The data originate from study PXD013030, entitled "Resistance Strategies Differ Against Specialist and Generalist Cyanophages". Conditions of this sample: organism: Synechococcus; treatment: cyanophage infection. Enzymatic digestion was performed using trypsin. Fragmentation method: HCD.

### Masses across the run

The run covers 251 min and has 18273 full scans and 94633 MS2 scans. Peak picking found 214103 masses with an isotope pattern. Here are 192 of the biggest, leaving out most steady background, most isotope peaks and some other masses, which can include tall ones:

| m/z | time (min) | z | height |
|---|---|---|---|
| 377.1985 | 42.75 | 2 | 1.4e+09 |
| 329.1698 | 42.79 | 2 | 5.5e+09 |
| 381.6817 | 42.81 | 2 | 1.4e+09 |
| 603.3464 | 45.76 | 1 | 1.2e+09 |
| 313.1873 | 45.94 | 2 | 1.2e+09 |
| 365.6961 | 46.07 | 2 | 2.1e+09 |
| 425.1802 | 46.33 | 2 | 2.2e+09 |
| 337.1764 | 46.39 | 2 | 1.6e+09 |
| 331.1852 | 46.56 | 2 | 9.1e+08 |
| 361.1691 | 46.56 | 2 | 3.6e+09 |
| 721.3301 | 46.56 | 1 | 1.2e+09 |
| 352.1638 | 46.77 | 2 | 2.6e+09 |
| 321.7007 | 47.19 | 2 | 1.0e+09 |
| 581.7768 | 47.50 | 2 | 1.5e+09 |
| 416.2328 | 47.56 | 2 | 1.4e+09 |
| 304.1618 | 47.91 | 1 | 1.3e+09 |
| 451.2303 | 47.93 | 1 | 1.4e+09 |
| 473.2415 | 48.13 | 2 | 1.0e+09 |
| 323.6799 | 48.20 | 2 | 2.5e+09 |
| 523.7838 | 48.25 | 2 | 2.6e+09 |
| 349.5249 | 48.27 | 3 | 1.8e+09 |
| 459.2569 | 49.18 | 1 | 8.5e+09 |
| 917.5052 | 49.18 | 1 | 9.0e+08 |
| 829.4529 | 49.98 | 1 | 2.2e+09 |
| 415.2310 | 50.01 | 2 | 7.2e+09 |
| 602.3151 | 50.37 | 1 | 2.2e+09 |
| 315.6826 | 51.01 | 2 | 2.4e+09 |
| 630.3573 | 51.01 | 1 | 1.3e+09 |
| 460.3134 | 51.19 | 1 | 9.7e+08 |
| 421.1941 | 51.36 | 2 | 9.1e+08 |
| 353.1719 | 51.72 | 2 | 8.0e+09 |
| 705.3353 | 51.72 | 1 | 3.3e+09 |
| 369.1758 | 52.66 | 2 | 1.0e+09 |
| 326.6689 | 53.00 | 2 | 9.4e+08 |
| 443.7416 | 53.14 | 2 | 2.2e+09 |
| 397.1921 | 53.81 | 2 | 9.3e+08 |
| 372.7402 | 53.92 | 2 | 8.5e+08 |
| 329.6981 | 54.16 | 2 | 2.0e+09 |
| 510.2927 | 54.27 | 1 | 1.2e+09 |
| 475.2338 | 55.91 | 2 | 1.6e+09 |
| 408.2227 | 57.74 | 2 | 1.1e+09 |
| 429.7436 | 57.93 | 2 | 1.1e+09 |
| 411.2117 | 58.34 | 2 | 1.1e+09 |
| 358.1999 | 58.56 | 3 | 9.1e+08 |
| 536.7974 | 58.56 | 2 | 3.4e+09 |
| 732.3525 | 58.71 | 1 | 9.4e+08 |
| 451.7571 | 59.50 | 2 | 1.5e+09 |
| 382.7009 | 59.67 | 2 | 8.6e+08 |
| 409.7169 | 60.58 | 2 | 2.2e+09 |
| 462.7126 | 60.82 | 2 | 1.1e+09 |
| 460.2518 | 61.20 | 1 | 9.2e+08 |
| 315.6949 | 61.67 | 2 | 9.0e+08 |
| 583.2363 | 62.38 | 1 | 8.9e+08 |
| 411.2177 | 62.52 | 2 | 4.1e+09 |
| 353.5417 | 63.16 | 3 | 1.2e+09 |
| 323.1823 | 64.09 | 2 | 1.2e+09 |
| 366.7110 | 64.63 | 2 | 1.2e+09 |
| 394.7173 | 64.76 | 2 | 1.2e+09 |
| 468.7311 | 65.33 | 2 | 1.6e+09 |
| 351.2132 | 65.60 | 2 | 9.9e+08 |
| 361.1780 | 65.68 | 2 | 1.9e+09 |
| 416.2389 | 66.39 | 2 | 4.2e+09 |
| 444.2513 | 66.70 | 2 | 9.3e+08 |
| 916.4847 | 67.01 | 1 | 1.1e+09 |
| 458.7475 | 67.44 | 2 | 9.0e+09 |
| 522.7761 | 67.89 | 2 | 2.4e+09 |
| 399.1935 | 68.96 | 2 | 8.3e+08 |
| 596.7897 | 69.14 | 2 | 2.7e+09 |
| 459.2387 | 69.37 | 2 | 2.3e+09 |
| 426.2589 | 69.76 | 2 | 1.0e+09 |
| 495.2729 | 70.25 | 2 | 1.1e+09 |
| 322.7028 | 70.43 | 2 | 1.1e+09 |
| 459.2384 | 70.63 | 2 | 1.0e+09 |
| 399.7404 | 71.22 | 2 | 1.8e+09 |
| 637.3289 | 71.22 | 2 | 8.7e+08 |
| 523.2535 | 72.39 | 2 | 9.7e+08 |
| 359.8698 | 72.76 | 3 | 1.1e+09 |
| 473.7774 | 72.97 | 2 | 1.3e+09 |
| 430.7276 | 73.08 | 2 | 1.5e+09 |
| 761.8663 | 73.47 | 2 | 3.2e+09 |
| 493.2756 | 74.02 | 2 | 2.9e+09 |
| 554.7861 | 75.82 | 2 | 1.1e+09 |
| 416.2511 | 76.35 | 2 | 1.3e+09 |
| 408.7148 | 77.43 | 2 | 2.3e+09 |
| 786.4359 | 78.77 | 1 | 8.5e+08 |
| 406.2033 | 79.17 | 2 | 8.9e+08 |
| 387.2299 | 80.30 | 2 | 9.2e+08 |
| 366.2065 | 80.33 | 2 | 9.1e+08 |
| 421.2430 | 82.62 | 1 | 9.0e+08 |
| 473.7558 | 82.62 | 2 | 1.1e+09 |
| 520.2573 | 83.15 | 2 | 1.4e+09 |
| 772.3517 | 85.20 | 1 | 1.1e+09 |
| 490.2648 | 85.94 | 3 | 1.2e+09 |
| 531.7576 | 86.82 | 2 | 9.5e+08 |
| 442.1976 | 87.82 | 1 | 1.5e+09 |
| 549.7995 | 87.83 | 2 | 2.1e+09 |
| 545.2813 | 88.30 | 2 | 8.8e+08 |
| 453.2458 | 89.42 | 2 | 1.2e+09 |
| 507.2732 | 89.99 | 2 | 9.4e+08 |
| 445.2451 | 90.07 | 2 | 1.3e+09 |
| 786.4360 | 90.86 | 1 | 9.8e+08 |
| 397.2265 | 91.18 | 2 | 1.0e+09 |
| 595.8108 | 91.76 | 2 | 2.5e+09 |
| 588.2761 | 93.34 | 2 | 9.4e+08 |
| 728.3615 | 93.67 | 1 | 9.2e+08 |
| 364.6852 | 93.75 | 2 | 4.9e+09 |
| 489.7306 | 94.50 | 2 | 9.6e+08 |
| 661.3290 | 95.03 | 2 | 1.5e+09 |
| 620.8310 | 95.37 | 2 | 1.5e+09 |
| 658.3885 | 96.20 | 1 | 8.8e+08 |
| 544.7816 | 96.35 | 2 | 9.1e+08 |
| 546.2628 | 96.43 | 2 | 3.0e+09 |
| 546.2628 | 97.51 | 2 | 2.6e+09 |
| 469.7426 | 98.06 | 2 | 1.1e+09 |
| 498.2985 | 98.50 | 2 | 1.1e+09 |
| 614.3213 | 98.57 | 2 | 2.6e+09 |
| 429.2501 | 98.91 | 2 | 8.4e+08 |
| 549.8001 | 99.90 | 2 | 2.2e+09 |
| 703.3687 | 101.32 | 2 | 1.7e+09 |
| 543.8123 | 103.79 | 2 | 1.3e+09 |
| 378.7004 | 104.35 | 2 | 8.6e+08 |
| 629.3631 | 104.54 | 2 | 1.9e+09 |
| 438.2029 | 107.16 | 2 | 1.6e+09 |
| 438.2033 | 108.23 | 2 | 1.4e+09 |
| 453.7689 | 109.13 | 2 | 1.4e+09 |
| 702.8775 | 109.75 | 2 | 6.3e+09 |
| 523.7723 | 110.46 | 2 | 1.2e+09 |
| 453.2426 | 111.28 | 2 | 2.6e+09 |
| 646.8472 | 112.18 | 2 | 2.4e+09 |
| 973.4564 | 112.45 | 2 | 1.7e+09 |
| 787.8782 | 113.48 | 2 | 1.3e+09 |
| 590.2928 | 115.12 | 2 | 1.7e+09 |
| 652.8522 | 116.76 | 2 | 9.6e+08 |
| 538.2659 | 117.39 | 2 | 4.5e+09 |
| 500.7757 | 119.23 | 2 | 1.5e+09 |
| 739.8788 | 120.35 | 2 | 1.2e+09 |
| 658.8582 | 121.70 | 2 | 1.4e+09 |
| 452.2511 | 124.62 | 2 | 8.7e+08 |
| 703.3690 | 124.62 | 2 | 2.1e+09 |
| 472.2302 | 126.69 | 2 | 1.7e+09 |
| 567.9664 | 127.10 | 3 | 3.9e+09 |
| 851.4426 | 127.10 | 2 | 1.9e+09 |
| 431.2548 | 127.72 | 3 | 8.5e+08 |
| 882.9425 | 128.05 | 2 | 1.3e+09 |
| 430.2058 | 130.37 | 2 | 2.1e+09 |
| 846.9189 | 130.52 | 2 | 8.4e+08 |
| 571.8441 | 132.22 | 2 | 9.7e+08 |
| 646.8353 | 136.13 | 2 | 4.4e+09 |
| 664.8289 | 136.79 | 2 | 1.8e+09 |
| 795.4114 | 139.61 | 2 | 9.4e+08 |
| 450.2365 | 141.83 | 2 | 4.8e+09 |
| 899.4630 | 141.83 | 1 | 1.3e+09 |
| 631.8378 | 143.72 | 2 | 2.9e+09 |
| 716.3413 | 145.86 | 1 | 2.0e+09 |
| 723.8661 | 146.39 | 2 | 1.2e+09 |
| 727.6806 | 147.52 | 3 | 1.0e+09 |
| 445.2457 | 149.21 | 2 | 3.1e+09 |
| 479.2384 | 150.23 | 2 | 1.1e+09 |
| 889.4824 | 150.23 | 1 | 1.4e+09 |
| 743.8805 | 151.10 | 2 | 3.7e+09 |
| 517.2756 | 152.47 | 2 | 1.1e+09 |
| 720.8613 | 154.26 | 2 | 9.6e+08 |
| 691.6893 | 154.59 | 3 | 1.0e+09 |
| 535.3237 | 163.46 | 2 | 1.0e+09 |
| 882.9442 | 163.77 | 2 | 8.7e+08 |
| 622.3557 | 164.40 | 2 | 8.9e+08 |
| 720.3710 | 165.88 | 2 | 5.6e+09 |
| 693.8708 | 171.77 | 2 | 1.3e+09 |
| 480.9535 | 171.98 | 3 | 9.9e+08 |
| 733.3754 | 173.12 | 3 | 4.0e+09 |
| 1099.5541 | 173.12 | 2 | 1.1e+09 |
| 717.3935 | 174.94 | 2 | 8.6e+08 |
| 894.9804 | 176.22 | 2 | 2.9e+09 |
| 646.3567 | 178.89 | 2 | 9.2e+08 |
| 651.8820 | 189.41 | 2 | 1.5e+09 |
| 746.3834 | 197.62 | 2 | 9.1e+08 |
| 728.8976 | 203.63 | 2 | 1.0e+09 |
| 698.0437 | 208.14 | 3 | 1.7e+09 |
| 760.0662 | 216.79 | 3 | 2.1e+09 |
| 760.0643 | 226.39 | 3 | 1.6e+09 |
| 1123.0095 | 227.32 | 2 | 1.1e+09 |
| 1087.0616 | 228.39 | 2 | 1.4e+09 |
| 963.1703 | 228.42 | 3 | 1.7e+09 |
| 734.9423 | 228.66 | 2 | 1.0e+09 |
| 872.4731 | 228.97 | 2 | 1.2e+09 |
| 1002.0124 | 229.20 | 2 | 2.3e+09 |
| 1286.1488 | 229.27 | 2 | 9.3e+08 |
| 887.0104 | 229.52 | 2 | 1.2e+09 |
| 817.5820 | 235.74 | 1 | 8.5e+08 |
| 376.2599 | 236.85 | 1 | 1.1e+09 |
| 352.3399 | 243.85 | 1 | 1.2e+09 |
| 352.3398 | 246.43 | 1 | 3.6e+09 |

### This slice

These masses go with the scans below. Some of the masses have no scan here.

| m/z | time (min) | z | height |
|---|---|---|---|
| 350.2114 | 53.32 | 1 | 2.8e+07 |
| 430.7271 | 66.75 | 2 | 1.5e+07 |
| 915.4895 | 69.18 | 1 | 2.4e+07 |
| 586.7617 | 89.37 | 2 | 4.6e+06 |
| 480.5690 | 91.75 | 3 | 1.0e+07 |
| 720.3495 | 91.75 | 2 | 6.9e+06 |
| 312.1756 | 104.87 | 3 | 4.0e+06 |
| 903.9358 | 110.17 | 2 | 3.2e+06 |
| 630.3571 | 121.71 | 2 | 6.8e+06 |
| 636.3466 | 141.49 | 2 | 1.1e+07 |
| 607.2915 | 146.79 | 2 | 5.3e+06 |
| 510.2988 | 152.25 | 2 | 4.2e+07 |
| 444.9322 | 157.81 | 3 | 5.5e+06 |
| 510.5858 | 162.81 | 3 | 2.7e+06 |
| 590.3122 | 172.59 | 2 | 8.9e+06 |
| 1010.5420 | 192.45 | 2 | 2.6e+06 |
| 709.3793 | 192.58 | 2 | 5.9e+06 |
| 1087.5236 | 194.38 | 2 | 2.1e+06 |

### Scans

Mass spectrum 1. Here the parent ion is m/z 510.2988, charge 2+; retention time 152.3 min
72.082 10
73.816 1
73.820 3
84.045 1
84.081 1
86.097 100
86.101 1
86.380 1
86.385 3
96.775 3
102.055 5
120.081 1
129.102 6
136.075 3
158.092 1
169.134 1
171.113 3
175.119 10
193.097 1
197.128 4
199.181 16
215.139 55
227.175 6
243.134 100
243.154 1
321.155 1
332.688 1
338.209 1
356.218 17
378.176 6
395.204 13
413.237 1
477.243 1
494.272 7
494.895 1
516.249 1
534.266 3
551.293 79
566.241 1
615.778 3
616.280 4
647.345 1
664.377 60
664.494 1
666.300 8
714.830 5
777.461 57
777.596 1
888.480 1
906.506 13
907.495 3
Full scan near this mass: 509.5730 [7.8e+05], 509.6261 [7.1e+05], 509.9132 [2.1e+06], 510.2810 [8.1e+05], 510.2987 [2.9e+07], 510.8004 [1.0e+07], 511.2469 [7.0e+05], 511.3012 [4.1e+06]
First choice: LEIIGVGYR
Assignment confidence: 98%
Alternatives: none close
Annotation:
175.119  y_1
395.204  y_3
494.272  y_4
551.293  y_5
664.377  y_6
777.461  y_7
906.506  y_8
243.134  b_2
356.218  b_3
158.092  y_1-NH3
321.155  y_2-NH3
378.176  y_3-NH3
477.243  y_4-NH3
534.266  y_5-NH3
647.345  y_6-NH3
338.209  b_3-H2O
215.139  a_2
171.113  int. IG
199.181  int. II-CO
227.175  int. II
413.237  int. EIIG
72.082  imm(V)
84.045  imm(E-H2O)
86.097  imm(L/I)
102.055  imm(E)
136.075  imm(Y)

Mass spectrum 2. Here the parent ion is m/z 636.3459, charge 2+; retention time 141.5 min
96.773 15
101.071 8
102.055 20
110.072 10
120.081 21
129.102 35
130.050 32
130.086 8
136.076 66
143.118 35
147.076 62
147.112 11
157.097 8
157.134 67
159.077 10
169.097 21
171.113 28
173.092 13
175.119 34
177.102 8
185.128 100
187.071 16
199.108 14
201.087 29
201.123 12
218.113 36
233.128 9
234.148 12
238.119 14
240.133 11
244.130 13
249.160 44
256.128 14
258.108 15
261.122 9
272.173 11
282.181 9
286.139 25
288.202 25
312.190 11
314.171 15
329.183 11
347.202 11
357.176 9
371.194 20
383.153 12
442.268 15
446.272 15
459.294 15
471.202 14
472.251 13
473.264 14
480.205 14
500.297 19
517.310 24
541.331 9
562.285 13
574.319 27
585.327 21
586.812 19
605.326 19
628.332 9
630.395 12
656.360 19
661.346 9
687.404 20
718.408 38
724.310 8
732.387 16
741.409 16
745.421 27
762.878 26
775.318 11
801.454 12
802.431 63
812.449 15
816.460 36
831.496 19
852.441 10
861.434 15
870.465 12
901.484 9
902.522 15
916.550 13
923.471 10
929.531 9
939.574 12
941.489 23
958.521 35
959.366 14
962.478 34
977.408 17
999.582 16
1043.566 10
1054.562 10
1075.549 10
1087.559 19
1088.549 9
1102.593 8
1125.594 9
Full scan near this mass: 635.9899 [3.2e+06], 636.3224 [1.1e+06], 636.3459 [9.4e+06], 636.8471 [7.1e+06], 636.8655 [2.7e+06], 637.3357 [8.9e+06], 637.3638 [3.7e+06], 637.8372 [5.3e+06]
First choice: LAEGVDLDKIAQ
Assignment confidence: 99%
Alternatives: none close
Annotation:
147.076  y_1
218.113  y_2
459.294  y_4
574.319  y_5
687.404  y_6
802.431  y_7
958.521  y_9
1087.559  y_10
185.128  b_2
314.171  b_3
371.194  b_4
941.489  b_9
130.050  y_1-NH3
201.087  y_2-NH3
442.268  y_4-NH3
157.134  a_2
258.108  int. AEG
286.139  int. EGV
357.176  int. AEGV
101.071  imm(Q)
102.055  imm(E)

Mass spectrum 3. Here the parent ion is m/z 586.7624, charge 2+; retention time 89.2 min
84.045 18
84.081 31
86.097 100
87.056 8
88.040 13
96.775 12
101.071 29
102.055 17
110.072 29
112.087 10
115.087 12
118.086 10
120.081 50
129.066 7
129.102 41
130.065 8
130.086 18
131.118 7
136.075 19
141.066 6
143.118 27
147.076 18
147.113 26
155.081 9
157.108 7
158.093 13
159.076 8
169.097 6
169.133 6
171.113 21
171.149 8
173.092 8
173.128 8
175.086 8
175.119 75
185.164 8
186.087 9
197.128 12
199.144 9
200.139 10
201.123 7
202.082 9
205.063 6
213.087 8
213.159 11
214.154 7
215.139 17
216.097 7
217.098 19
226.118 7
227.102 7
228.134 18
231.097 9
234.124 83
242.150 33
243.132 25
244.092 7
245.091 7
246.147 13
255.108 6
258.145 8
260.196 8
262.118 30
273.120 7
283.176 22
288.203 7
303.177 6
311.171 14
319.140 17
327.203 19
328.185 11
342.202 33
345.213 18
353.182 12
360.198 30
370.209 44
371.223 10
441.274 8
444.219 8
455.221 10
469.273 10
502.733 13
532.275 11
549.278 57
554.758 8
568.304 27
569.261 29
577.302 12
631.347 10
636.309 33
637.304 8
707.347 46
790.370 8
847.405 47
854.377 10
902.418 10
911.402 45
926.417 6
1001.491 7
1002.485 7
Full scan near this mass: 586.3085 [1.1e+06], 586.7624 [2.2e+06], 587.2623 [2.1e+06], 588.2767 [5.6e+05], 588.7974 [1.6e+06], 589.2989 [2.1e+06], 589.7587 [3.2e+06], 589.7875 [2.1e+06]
First choice: NFGM[Oxidation]ASPGGYR
Assignment confidence: 90%
Alternatives: none close
Annotation:
175.119  y_1
549.278  y_5
636.309  y_6
707.347  y_7
854.377  y_8
911.402  y_9
262.118  b_2
319.140  b_3
157.108  y_1-H2O
158.093  y_1-NH3
847.405  y_9-CH4SO
245.091  b_2-NH3
87.056  a_1
234.124  a_2
554.758  precursor-CH4SO++
112.087  imm(R-NH3)
120.081  imm(F)
136.075  imm(Y)

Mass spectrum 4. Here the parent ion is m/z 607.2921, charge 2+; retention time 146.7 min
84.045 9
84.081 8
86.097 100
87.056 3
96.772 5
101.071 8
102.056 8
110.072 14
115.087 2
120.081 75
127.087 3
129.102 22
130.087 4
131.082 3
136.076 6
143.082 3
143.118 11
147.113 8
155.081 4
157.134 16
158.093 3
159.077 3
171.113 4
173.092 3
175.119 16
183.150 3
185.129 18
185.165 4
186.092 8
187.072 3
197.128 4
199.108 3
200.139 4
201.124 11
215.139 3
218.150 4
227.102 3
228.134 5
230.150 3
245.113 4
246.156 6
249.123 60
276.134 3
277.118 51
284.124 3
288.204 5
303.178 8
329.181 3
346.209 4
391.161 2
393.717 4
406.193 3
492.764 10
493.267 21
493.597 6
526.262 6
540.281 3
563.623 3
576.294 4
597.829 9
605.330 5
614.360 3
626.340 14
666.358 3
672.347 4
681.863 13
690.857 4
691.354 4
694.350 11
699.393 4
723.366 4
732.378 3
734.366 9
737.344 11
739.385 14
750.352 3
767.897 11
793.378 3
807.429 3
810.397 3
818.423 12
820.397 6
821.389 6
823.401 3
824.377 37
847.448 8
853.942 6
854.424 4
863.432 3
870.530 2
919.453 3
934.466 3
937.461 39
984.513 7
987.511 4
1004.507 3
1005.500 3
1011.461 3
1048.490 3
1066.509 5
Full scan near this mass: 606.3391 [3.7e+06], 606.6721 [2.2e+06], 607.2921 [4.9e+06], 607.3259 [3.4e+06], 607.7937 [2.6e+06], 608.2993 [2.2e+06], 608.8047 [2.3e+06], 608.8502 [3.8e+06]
First choice: FELSEDFQAK
Assignment confidence: 99%
Alternatives: none close
Annotation:
147.113  y_1
218.150  y_2
346.209  y_3
737.344  y_6
824.377  y_7
937.461  y_8
1066.509  y_9
277.118  b_2
129.102  y_1-H2O
130.087  y_1-NH3
200.139  y_2-H2O
201.124  y_2-NH3
329.181  y_3-NH3
919.453  y_8-H2O
1048.490  y_9-H2O
249.123  a_2
276.134  int. FQ
391.161  int. DFQ
84.045  imm(E-H2O)
84.081  imm(K-NH3)
86.097  imm(L/I)
101.071  imm(Q)
102.056  imm(E)
120.081  imm(F)

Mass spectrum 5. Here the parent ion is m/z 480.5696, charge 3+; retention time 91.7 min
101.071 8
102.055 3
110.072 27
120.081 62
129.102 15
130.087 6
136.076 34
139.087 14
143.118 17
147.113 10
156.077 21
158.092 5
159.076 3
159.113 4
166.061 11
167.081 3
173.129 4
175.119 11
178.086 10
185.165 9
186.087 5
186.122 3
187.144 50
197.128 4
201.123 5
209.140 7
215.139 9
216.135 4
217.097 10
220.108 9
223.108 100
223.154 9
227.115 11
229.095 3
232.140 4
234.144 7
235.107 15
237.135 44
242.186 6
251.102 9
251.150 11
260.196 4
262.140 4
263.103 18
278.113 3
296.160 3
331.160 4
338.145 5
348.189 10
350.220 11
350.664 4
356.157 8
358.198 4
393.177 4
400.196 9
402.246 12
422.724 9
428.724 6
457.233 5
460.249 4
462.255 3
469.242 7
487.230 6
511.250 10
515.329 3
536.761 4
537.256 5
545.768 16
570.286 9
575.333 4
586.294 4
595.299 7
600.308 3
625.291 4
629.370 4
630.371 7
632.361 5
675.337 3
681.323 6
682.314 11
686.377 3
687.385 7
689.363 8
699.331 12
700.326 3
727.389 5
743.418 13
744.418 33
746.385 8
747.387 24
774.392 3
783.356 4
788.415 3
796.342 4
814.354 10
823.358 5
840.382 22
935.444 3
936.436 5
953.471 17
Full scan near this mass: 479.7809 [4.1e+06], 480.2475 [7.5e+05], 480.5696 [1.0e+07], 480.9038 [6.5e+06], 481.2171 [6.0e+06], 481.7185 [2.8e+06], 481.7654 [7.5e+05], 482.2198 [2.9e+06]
First choice: SYVHIGTGNYNSK
Assignment confidence: 99%
Alternatives: none close
Annotation:
147.113  y_1
234.144  y_2
348.189  y_3
511.250  y_4
625.291  y_5
682.314  y_6
783.356  y_7
840.382  y_8
953.471  y_9
545.768  y_10++
595.299  y_11++
251.102  b_2
487.230  b_4
600.308  b_5
129.102  y_1-H2O
130.087  y_1-NH3
216.135  y_2-H2O
331.160  y_3-NH3
823.358  y_8-NH3
935.444  y_9-H2O
936.436  y_9-NH3
536.761  y_10-H2O++
537.256  y_10-NH3++
586.294  y_11-H2O++
223.108  a_2
350.220  int. VHI
400.196  int. YVH
110.072  imm(H)
136.076  imm(Y)

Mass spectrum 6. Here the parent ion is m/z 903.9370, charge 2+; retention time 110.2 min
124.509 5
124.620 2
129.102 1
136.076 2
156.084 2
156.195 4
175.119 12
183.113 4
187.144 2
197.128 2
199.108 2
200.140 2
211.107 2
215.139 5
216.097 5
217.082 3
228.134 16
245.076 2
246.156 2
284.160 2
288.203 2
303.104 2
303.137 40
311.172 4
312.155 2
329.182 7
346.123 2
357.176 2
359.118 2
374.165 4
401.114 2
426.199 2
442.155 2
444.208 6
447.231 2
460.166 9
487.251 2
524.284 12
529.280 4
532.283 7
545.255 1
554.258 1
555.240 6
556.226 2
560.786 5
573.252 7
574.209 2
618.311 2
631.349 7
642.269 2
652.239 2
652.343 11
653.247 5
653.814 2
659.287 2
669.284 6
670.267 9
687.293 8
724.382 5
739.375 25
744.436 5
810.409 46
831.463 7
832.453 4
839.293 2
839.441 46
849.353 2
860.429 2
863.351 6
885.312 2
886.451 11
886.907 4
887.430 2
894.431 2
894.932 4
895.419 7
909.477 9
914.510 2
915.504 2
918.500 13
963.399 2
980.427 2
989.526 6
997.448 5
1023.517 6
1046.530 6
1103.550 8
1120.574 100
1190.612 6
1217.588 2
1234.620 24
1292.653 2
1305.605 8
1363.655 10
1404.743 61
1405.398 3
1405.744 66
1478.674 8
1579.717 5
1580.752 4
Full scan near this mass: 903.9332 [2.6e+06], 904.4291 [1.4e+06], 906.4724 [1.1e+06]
First choice: unknown

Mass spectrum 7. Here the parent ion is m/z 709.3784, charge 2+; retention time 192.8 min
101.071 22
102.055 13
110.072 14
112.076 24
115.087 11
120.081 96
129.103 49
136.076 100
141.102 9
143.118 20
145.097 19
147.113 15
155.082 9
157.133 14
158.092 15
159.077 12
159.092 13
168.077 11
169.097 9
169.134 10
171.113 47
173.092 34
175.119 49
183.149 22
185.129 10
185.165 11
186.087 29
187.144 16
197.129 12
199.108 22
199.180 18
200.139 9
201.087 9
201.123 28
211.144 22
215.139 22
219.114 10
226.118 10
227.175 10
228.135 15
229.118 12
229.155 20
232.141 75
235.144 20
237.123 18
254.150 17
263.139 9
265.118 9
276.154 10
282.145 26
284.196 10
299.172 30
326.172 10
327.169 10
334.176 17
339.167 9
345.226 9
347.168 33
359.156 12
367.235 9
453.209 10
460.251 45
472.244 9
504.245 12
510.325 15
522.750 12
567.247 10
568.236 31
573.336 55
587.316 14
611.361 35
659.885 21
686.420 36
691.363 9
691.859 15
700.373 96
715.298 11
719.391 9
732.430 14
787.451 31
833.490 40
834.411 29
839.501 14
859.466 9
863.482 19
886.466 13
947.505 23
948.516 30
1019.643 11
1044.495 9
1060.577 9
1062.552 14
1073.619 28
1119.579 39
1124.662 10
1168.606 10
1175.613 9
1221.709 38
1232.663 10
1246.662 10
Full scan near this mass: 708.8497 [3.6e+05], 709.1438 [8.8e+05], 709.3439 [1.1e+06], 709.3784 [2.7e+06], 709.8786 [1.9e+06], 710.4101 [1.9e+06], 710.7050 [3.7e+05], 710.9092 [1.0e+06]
First choice: QGLGNDFLLLDGR
Assignment confidence: 99%
Alternatives: none close
Annotation:
175.119  y_1
232.141  y_2
347.168  y_3
460.251  y_4
573.336  y_5
686.420  y_6
833.490  y_7
948.516  y_8
1062.552  y_9
1119.579  y_10
1232.663  y_11
186.087  b_2
299.172  b_3
168.077  b_2-H2O
282.145  b_3-NH3
339.167  b_4-NH3
453.209  b_5-NH3
567.247  b_6-H2O
568.236  b_6-NH3
715.298  b_7-NH3
1168.606  b_11-H2O
101.071  a_1
158.092  a_2
700.373  precursor-H2O++
228.135  int. GLG
120.081  imm(F)

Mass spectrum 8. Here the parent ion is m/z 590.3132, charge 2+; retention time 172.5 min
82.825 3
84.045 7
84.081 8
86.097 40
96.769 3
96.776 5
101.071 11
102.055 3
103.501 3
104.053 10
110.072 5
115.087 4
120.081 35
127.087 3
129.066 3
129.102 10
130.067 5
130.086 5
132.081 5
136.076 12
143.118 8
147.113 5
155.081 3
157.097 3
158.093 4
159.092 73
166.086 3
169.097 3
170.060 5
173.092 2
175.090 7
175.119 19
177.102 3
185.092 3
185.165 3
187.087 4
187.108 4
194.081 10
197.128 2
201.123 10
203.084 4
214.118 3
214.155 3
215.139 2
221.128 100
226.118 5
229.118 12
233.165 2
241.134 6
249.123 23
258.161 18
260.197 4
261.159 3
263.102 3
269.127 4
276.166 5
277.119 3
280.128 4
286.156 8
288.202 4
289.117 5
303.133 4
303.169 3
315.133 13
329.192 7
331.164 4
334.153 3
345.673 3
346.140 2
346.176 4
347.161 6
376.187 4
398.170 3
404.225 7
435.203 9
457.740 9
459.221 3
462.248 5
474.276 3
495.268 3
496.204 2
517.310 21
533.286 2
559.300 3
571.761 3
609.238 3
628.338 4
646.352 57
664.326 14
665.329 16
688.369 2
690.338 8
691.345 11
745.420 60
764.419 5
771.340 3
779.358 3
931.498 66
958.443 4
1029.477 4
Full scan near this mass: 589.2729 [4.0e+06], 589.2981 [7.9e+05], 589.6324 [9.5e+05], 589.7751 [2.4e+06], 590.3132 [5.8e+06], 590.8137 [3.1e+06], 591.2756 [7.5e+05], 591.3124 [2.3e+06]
First choice: TFWVELQTR
Assignment confidence: 99%
Alternatives: none close
Annotation:
175.119  y_1
276.166  y_2
404.225  y_3
517.310  y_4
646.352  y_5
745.420  y_6
931.498  y_7
249.123  b_2
435.203  b_3
158.093  y_1-NH3
628.338  y_5-H2O
457.740  y_7-NH3++
221.128  a_2
201.123  int. VE-CO
229.118  int. VE
258.161  int. WV-CO
286.156  int. WV
334.153  int. FW
84.045  imm(E-H2O)
86.097  imm(L/I)
101.071  imm(Q)
102.055  imm(E)
120.081  imm(F)
159.092  imm(W)

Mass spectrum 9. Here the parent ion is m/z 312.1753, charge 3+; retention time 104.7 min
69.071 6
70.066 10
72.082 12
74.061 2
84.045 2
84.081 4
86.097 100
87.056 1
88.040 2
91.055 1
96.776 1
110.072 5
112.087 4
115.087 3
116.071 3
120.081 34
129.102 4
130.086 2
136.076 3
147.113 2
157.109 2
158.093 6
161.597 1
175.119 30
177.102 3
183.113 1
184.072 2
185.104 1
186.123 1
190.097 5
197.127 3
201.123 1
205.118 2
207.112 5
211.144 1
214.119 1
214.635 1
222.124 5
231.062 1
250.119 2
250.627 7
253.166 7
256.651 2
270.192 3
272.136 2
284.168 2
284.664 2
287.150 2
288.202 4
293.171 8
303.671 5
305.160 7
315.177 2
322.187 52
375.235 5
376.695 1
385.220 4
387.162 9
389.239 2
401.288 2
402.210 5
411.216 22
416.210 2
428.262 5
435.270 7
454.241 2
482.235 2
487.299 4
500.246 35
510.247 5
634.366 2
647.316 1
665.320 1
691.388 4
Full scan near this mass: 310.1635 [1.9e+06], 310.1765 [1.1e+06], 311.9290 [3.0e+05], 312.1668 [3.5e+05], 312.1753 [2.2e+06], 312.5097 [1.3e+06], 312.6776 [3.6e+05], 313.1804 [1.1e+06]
First choice: IRDDLFR
Assignment confidence: 99%
Alternatives: none close
Annotation:
175.119  y_1
322.187  y_2
161.597  y_2++
435.270  y_3
665.320  y_5
411.216  y_6++
270.192  b_2
385.220  b_3
500.246  b_4
250.627  b_4++
157.109  y_1-H2O
158.093  y_1-NH3
305.160  y_2-NH3
647.316  y_5-H2O
402.210  y_6-H2O++
253.166  b_2-NH3
482.235  b_4-H2O
231.062  int. DD
272.136  int. RD
387.162  int. RDD
86.097  imm(L/I)
88.040  imm(D)
112.087  imm(R-NH3)
120.081  imm(F)

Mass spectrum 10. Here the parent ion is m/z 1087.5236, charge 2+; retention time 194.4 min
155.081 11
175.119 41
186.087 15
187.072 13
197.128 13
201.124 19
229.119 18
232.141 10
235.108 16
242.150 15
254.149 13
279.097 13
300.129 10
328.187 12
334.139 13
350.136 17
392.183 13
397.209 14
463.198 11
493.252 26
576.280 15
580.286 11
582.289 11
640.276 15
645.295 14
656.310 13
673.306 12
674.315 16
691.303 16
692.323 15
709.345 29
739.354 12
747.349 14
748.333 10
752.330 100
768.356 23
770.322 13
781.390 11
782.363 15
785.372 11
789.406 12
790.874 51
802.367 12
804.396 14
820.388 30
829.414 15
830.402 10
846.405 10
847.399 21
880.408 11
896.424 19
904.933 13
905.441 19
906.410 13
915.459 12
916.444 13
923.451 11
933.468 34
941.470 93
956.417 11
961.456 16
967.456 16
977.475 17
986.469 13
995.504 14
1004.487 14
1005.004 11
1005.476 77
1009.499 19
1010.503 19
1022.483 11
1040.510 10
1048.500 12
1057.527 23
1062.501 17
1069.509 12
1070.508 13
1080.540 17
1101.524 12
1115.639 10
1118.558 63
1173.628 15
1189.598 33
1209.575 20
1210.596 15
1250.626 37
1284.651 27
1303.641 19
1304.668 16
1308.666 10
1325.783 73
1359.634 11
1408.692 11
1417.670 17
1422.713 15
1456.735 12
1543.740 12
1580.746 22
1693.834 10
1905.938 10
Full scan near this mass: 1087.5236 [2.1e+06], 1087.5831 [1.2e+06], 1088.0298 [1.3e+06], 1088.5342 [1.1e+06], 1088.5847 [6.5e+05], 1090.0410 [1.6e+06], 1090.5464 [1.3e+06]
First choice: ANHGISGDPGVIANNYIDYAI
Assignment confidence: 90%
Alternatives: none close
Annotation:
1422.713  y_13
186.087  b_2
493.252  b_5
580.286  b_6
752.330  b_8
906.410  b_10
1005.476  b_11
1118.558  b_12
1189.598  b_13
1303.641  b_14
1417.670  b_15
709.345  b_15++
1580.746  b_16
790.874  b_16++
1693.834  b_17
904.933  b_18++
986.469  b_19++
967.456  y_8-H2O
1101.524  b_12-NH3
782.363  b_16-NH3++
896.424  b_18-NH3++
977.475  a_11
254.149  int. PGV
300.129  int. ANN
350.136  int. DYA
392.183  int. YID
905.441  b_18++ isotope

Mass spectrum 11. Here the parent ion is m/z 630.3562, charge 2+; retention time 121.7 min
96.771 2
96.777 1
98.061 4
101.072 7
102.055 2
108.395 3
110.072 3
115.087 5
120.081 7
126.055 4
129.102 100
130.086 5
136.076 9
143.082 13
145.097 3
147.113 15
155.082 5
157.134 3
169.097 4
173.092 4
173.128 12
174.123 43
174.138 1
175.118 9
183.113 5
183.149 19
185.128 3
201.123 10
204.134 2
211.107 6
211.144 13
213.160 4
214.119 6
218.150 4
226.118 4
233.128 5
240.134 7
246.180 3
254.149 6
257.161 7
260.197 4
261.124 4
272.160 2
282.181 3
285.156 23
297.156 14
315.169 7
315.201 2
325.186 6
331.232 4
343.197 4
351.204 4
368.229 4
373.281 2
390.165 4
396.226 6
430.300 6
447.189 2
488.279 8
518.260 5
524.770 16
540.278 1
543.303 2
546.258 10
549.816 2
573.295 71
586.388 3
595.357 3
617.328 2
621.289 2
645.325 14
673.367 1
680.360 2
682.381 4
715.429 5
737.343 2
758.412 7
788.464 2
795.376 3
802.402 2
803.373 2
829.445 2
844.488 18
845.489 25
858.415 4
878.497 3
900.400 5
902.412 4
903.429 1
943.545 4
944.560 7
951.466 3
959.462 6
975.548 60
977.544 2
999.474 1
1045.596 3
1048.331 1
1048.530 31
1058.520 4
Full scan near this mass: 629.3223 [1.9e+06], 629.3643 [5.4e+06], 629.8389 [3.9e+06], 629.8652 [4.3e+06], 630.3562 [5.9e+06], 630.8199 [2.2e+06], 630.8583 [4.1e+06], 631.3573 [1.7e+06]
First choice: [Carbamidomethyl]-VQPYEGVVIAK
Assignment confidence: 75%
Alternatives: none close
Annotation:
147.113  y_1
218.150  y_2
331.232  y_3
430.300  y_4
586.388  y_6
715.429  y_7
878.497  y_8
975.548  y_9
488.279  y_9++
285.156  b_2
130.086  y_1-NH3
201.123  y_2-NH3
543.303  y_10-H2O++
129.102  a_1
257.161  a_2
390.165  int. PYE
447.189  int. PYEG
546.258  int. PYEGV
645.325  int. PYEGVV
101.072  imm(Q)
102.055  imm(E)
136.076  imm(Y)

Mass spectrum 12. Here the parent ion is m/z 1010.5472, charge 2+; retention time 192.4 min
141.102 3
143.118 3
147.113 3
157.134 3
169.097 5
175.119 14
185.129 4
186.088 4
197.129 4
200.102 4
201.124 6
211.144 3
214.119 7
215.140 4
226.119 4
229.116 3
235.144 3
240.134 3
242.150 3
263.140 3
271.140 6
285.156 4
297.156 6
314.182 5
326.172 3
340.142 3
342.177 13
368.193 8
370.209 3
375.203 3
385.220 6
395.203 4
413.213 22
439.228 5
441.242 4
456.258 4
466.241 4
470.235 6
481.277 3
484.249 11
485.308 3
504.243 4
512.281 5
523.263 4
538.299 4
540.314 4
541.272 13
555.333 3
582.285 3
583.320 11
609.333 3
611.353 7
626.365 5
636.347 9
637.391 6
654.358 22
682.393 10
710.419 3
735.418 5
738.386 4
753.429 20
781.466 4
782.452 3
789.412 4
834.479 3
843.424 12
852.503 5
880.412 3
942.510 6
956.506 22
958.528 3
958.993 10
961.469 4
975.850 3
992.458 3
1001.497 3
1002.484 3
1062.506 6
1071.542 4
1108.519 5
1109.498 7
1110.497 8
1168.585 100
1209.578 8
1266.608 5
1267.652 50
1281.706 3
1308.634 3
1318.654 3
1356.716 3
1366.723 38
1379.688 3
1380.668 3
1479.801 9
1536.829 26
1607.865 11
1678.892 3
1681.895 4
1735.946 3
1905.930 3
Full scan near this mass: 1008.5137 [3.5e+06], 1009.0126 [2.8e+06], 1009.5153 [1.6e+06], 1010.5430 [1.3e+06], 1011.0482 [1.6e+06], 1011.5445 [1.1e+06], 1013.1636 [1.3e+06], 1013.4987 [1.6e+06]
First choice: AAAAGAAGLVVPDLPLEEAER
Assignment confidence: 90%
Alternatives: none close
Annotation:
175.119  y_1
375.203  y_3
504.243  y_4
843.424  y_7
956.506  y_8
1071.542  y_9
1168.585  y_10
1267.652  y_11
1366.723  y_12
1479.801  y_13
1536.829  y_14
1607.865  y_15
1678.892  y_16
1735.946  y_17
214.119  b_3
285.156  b_4
342.177  b_5
413.213  b_6
484.249  b_7
541.272  b_8
654.358  b_9
753.429  b_10
852.503  b_11
395.203  b_6-H2O
466.241  b_7-H2O
523.263  b_8-H2O
636.347  b_9-H2O
735.418  b_10-H2O
834.479  b_11-H2O
314.182  a_5
385.220  a_6
456.258  a_7
626.365  a_9
197.129  int. VP
200.102  int. AAG
201.124  int. DL-CO
211.144  int. LP
229.116  int. DL
242.150  int. AGL
271.140  int. AAAG
326.172  int. PDL

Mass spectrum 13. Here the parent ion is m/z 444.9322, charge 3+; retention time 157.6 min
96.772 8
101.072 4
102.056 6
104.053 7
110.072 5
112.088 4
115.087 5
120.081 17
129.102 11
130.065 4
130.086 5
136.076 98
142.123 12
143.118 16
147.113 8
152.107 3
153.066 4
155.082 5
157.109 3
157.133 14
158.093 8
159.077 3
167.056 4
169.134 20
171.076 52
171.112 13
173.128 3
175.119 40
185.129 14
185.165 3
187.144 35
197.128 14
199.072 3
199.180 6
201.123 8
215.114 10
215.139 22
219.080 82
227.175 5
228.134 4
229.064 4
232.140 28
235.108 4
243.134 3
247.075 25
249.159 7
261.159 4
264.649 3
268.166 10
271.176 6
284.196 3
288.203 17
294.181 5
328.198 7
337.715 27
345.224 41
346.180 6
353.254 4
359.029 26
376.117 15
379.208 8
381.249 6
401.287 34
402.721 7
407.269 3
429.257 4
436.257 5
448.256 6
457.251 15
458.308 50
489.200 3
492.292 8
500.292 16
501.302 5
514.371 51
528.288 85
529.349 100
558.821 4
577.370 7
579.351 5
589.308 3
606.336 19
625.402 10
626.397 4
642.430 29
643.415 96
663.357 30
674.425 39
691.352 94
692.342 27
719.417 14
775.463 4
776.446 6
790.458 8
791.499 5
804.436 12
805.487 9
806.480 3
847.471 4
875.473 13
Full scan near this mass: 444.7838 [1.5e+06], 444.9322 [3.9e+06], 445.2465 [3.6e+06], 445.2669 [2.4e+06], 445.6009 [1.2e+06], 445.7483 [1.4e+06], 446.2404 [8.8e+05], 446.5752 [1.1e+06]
First choice: RAASAAYLALLGR
Assignment confidence: 99%
Alternatives: none close
Annotation:
175.119  y_1
232.140  y_2
345.224  y_3
458.308  y_4
529.349  y_5
642.430  y_6
805.487  y_7
457.251  b_5
528.288  b_6
264.649  b_6++
691.352  b_7
346.180  b_7++
804.436  b_8
402.721  b_8++
875.473  b_9
157.109  y_1-H2O
158.093  y_1-NH3
215.114  y_2-NH3
328.198  y_3-NH3
625.402  y_6-NH3
429.257  a_5
500.292  a_6
663.357  a_7
776.446  a_8
284.196  int. LLG
112.088  imm(R-NH3)
136.076  imm(Y)

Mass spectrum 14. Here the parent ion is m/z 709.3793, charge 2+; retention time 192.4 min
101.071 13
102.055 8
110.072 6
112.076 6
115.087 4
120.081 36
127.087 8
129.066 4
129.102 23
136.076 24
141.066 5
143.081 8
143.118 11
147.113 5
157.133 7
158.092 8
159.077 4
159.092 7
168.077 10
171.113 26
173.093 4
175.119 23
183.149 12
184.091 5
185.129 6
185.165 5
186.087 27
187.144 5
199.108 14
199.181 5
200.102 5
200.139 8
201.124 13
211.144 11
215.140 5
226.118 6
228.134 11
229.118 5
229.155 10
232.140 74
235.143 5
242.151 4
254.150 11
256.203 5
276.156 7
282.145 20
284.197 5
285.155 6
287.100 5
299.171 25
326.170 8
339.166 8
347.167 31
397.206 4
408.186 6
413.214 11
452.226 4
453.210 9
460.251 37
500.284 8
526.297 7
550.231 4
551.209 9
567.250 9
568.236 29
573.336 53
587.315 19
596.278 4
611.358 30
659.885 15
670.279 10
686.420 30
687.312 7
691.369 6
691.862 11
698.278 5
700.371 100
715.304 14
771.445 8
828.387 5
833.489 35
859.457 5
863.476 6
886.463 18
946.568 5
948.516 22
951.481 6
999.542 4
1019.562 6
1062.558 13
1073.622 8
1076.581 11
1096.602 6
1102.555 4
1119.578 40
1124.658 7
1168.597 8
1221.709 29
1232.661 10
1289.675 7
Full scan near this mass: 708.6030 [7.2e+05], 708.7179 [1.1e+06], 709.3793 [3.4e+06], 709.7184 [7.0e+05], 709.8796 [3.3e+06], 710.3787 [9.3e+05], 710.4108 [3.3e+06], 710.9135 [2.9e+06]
The same precursor as scan 7 and at about the same time. The peaks in common include scan 7's y_4, y_5, y_6, y_7, y_8, y_9, y_10 and y_11.
First choice: QGLGNDFLLLDGR
Assignment confidence: 99%
Alternatives: none close
Annotation:
175.119  y_1
232.140  y_2
347.167  y_3
460.251  y_4
573.336  y_5
686.420  y_6
833.489  y_7
948.516  y_8
1062.558  y_9
1119.578  y_10
1232.661  y_11
1289.675  y_12
186.087  b_2
299.171  b_3
1102.555  y_10-NH3
168.077  b_2-H2O
282.145  b_3-NH3
339.166  b_4-NH3
452.226  b_5-H2O
453.210  b_5-NH3
567.250  b_6-H2O
568.236  b_6-NH3
715.304  b_7-NH3
828.387  b_8-NH3
1168.597  b_11-H2O
101.071  a_1
158.092  a_2
700.371  precursor-H2O++
143.118  int. GL-CO
171.113  int. GL
201.124  int. LD-CO
228.134  int. GLG
229.118  int. LD
285.155  int. LGN
287.100  int. GND
120.081  imm(F)

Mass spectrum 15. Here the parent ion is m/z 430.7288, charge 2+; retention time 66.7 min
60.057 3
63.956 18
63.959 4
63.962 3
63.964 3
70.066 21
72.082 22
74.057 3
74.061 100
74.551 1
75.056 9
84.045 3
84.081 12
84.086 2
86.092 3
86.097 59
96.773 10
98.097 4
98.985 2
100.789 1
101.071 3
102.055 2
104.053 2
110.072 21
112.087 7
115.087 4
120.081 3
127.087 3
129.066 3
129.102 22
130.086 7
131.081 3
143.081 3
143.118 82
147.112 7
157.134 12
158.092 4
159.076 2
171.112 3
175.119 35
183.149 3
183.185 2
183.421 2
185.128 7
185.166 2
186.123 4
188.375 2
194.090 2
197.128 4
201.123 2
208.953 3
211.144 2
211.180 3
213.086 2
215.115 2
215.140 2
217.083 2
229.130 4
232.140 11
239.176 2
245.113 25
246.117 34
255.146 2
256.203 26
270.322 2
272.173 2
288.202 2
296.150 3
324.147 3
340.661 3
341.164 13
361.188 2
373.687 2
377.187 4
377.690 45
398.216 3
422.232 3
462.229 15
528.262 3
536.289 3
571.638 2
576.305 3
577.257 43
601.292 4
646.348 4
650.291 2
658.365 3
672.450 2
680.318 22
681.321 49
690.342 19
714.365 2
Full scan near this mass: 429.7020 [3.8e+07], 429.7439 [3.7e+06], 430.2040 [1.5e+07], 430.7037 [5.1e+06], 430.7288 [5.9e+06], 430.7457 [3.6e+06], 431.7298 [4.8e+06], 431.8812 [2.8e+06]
First choice: AVLDTEGR
Assignment confidence: 85%
Alternatives: none close
Annotation:
175.119  y_1
232.140  y_2
462.229  y_4
577.257  y_5
690.342  y_6
171.112  b_2
158.092  y_1-NH3
215.115  y_2-NH3
143.118  a_2
256.203  a_3
72.082  imm(V)
74.061  imm(T)
84.045  imm(E-H2O)
86.097  imm(L/I)
102.055  imm(E)
112.087  imm(R-NH3)

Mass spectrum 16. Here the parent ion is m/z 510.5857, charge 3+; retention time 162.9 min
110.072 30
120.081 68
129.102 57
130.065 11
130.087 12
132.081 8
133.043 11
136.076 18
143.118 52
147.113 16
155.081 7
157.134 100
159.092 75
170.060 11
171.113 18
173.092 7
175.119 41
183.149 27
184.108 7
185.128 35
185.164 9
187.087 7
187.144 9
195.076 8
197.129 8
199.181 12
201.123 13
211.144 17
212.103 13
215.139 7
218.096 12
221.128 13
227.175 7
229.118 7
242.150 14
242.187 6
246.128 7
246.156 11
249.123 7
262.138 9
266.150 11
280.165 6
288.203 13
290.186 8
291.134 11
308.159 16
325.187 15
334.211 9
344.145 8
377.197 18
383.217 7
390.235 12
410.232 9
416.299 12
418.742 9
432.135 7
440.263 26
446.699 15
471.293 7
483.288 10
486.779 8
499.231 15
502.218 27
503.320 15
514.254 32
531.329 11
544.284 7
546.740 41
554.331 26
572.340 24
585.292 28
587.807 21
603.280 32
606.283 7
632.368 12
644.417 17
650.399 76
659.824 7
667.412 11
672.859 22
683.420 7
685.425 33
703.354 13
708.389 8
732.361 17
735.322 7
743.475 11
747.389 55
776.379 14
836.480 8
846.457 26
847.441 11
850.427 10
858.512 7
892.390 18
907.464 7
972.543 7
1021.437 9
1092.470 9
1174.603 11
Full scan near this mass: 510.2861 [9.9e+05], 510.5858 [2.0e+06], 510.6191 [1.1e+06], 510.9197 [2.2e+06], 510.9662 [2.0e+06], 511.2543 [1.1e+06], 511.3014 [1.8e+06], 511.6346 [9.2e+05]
First choice: NPLLAEC[Carbamidomethyl]FAHMAR
Assignment confidence: 99%
Alternatives: none close
Annotation:
175.119  y_1
246.156  y_2
377.197  y_3
514.254  y_4
585.292  y_5
732.361  y_6
892.390  y_7
446.699  y_7++
1021.437  y_8
1092.470  y_9
546.740  y_9++
603.280  y_10++
659.824  y_11++
212.103  b_2
325.187  b_3
502.218  y_8-H2O++
195.076  b_2-NH3
308.159  b_3-NH3
184.108  a_2
110.072  imm(H)
120.081  imm(F)
133.043  imm(C(cam))
Probable co-eluting peptide: AIGLSDNDVLDKLR [z=3] - b_2 185.128, b_3 242.150, y_2 288.203, y_3 416.299, y_6 743.475, y_8 972.543, y_10 1174.603

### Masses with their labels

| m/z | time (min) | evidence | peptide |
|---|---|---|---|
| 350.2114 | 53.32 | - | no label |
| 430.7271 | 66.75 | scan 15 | AVLDTEGR |
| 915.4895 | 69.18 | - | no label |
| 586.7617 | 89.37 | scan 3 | NFGM[Oxidation]ASPGGYR |
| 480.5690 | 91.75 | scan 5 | SYVHIGTGNYNSK |
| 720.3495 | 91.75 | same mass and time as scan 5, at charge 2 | SYVHIGTGNYNSK |
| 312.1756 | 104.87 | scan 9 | IRDDLFR |
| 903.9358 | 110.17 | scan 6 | no label |
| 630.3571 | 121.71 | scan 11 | [Carbamidomethyl]-VQPYEGVVIAK (uncertain) |
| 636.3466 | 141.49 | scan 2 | LAEGVDLDKIAQ |
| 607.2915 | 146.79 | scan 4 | FELSEDFQAK |
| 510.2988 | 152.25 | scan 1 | LEIIGVGYR |
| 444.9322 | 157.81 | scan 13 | RAASAAYLALLGR |
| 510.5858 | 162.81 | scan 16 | NPLLAEC[Carbamidomethyl]FAHMAR |
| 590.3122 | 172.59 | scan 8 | TFWVELQTR |
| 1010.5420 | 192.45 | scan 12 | AAAAGAAGLVVPDLPLEEAER |
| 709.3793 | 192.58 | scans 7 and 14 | QGLGNDFLLLDGR |
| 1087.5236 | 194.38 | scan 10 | ANHGISGDPGVIANNYIDYAI |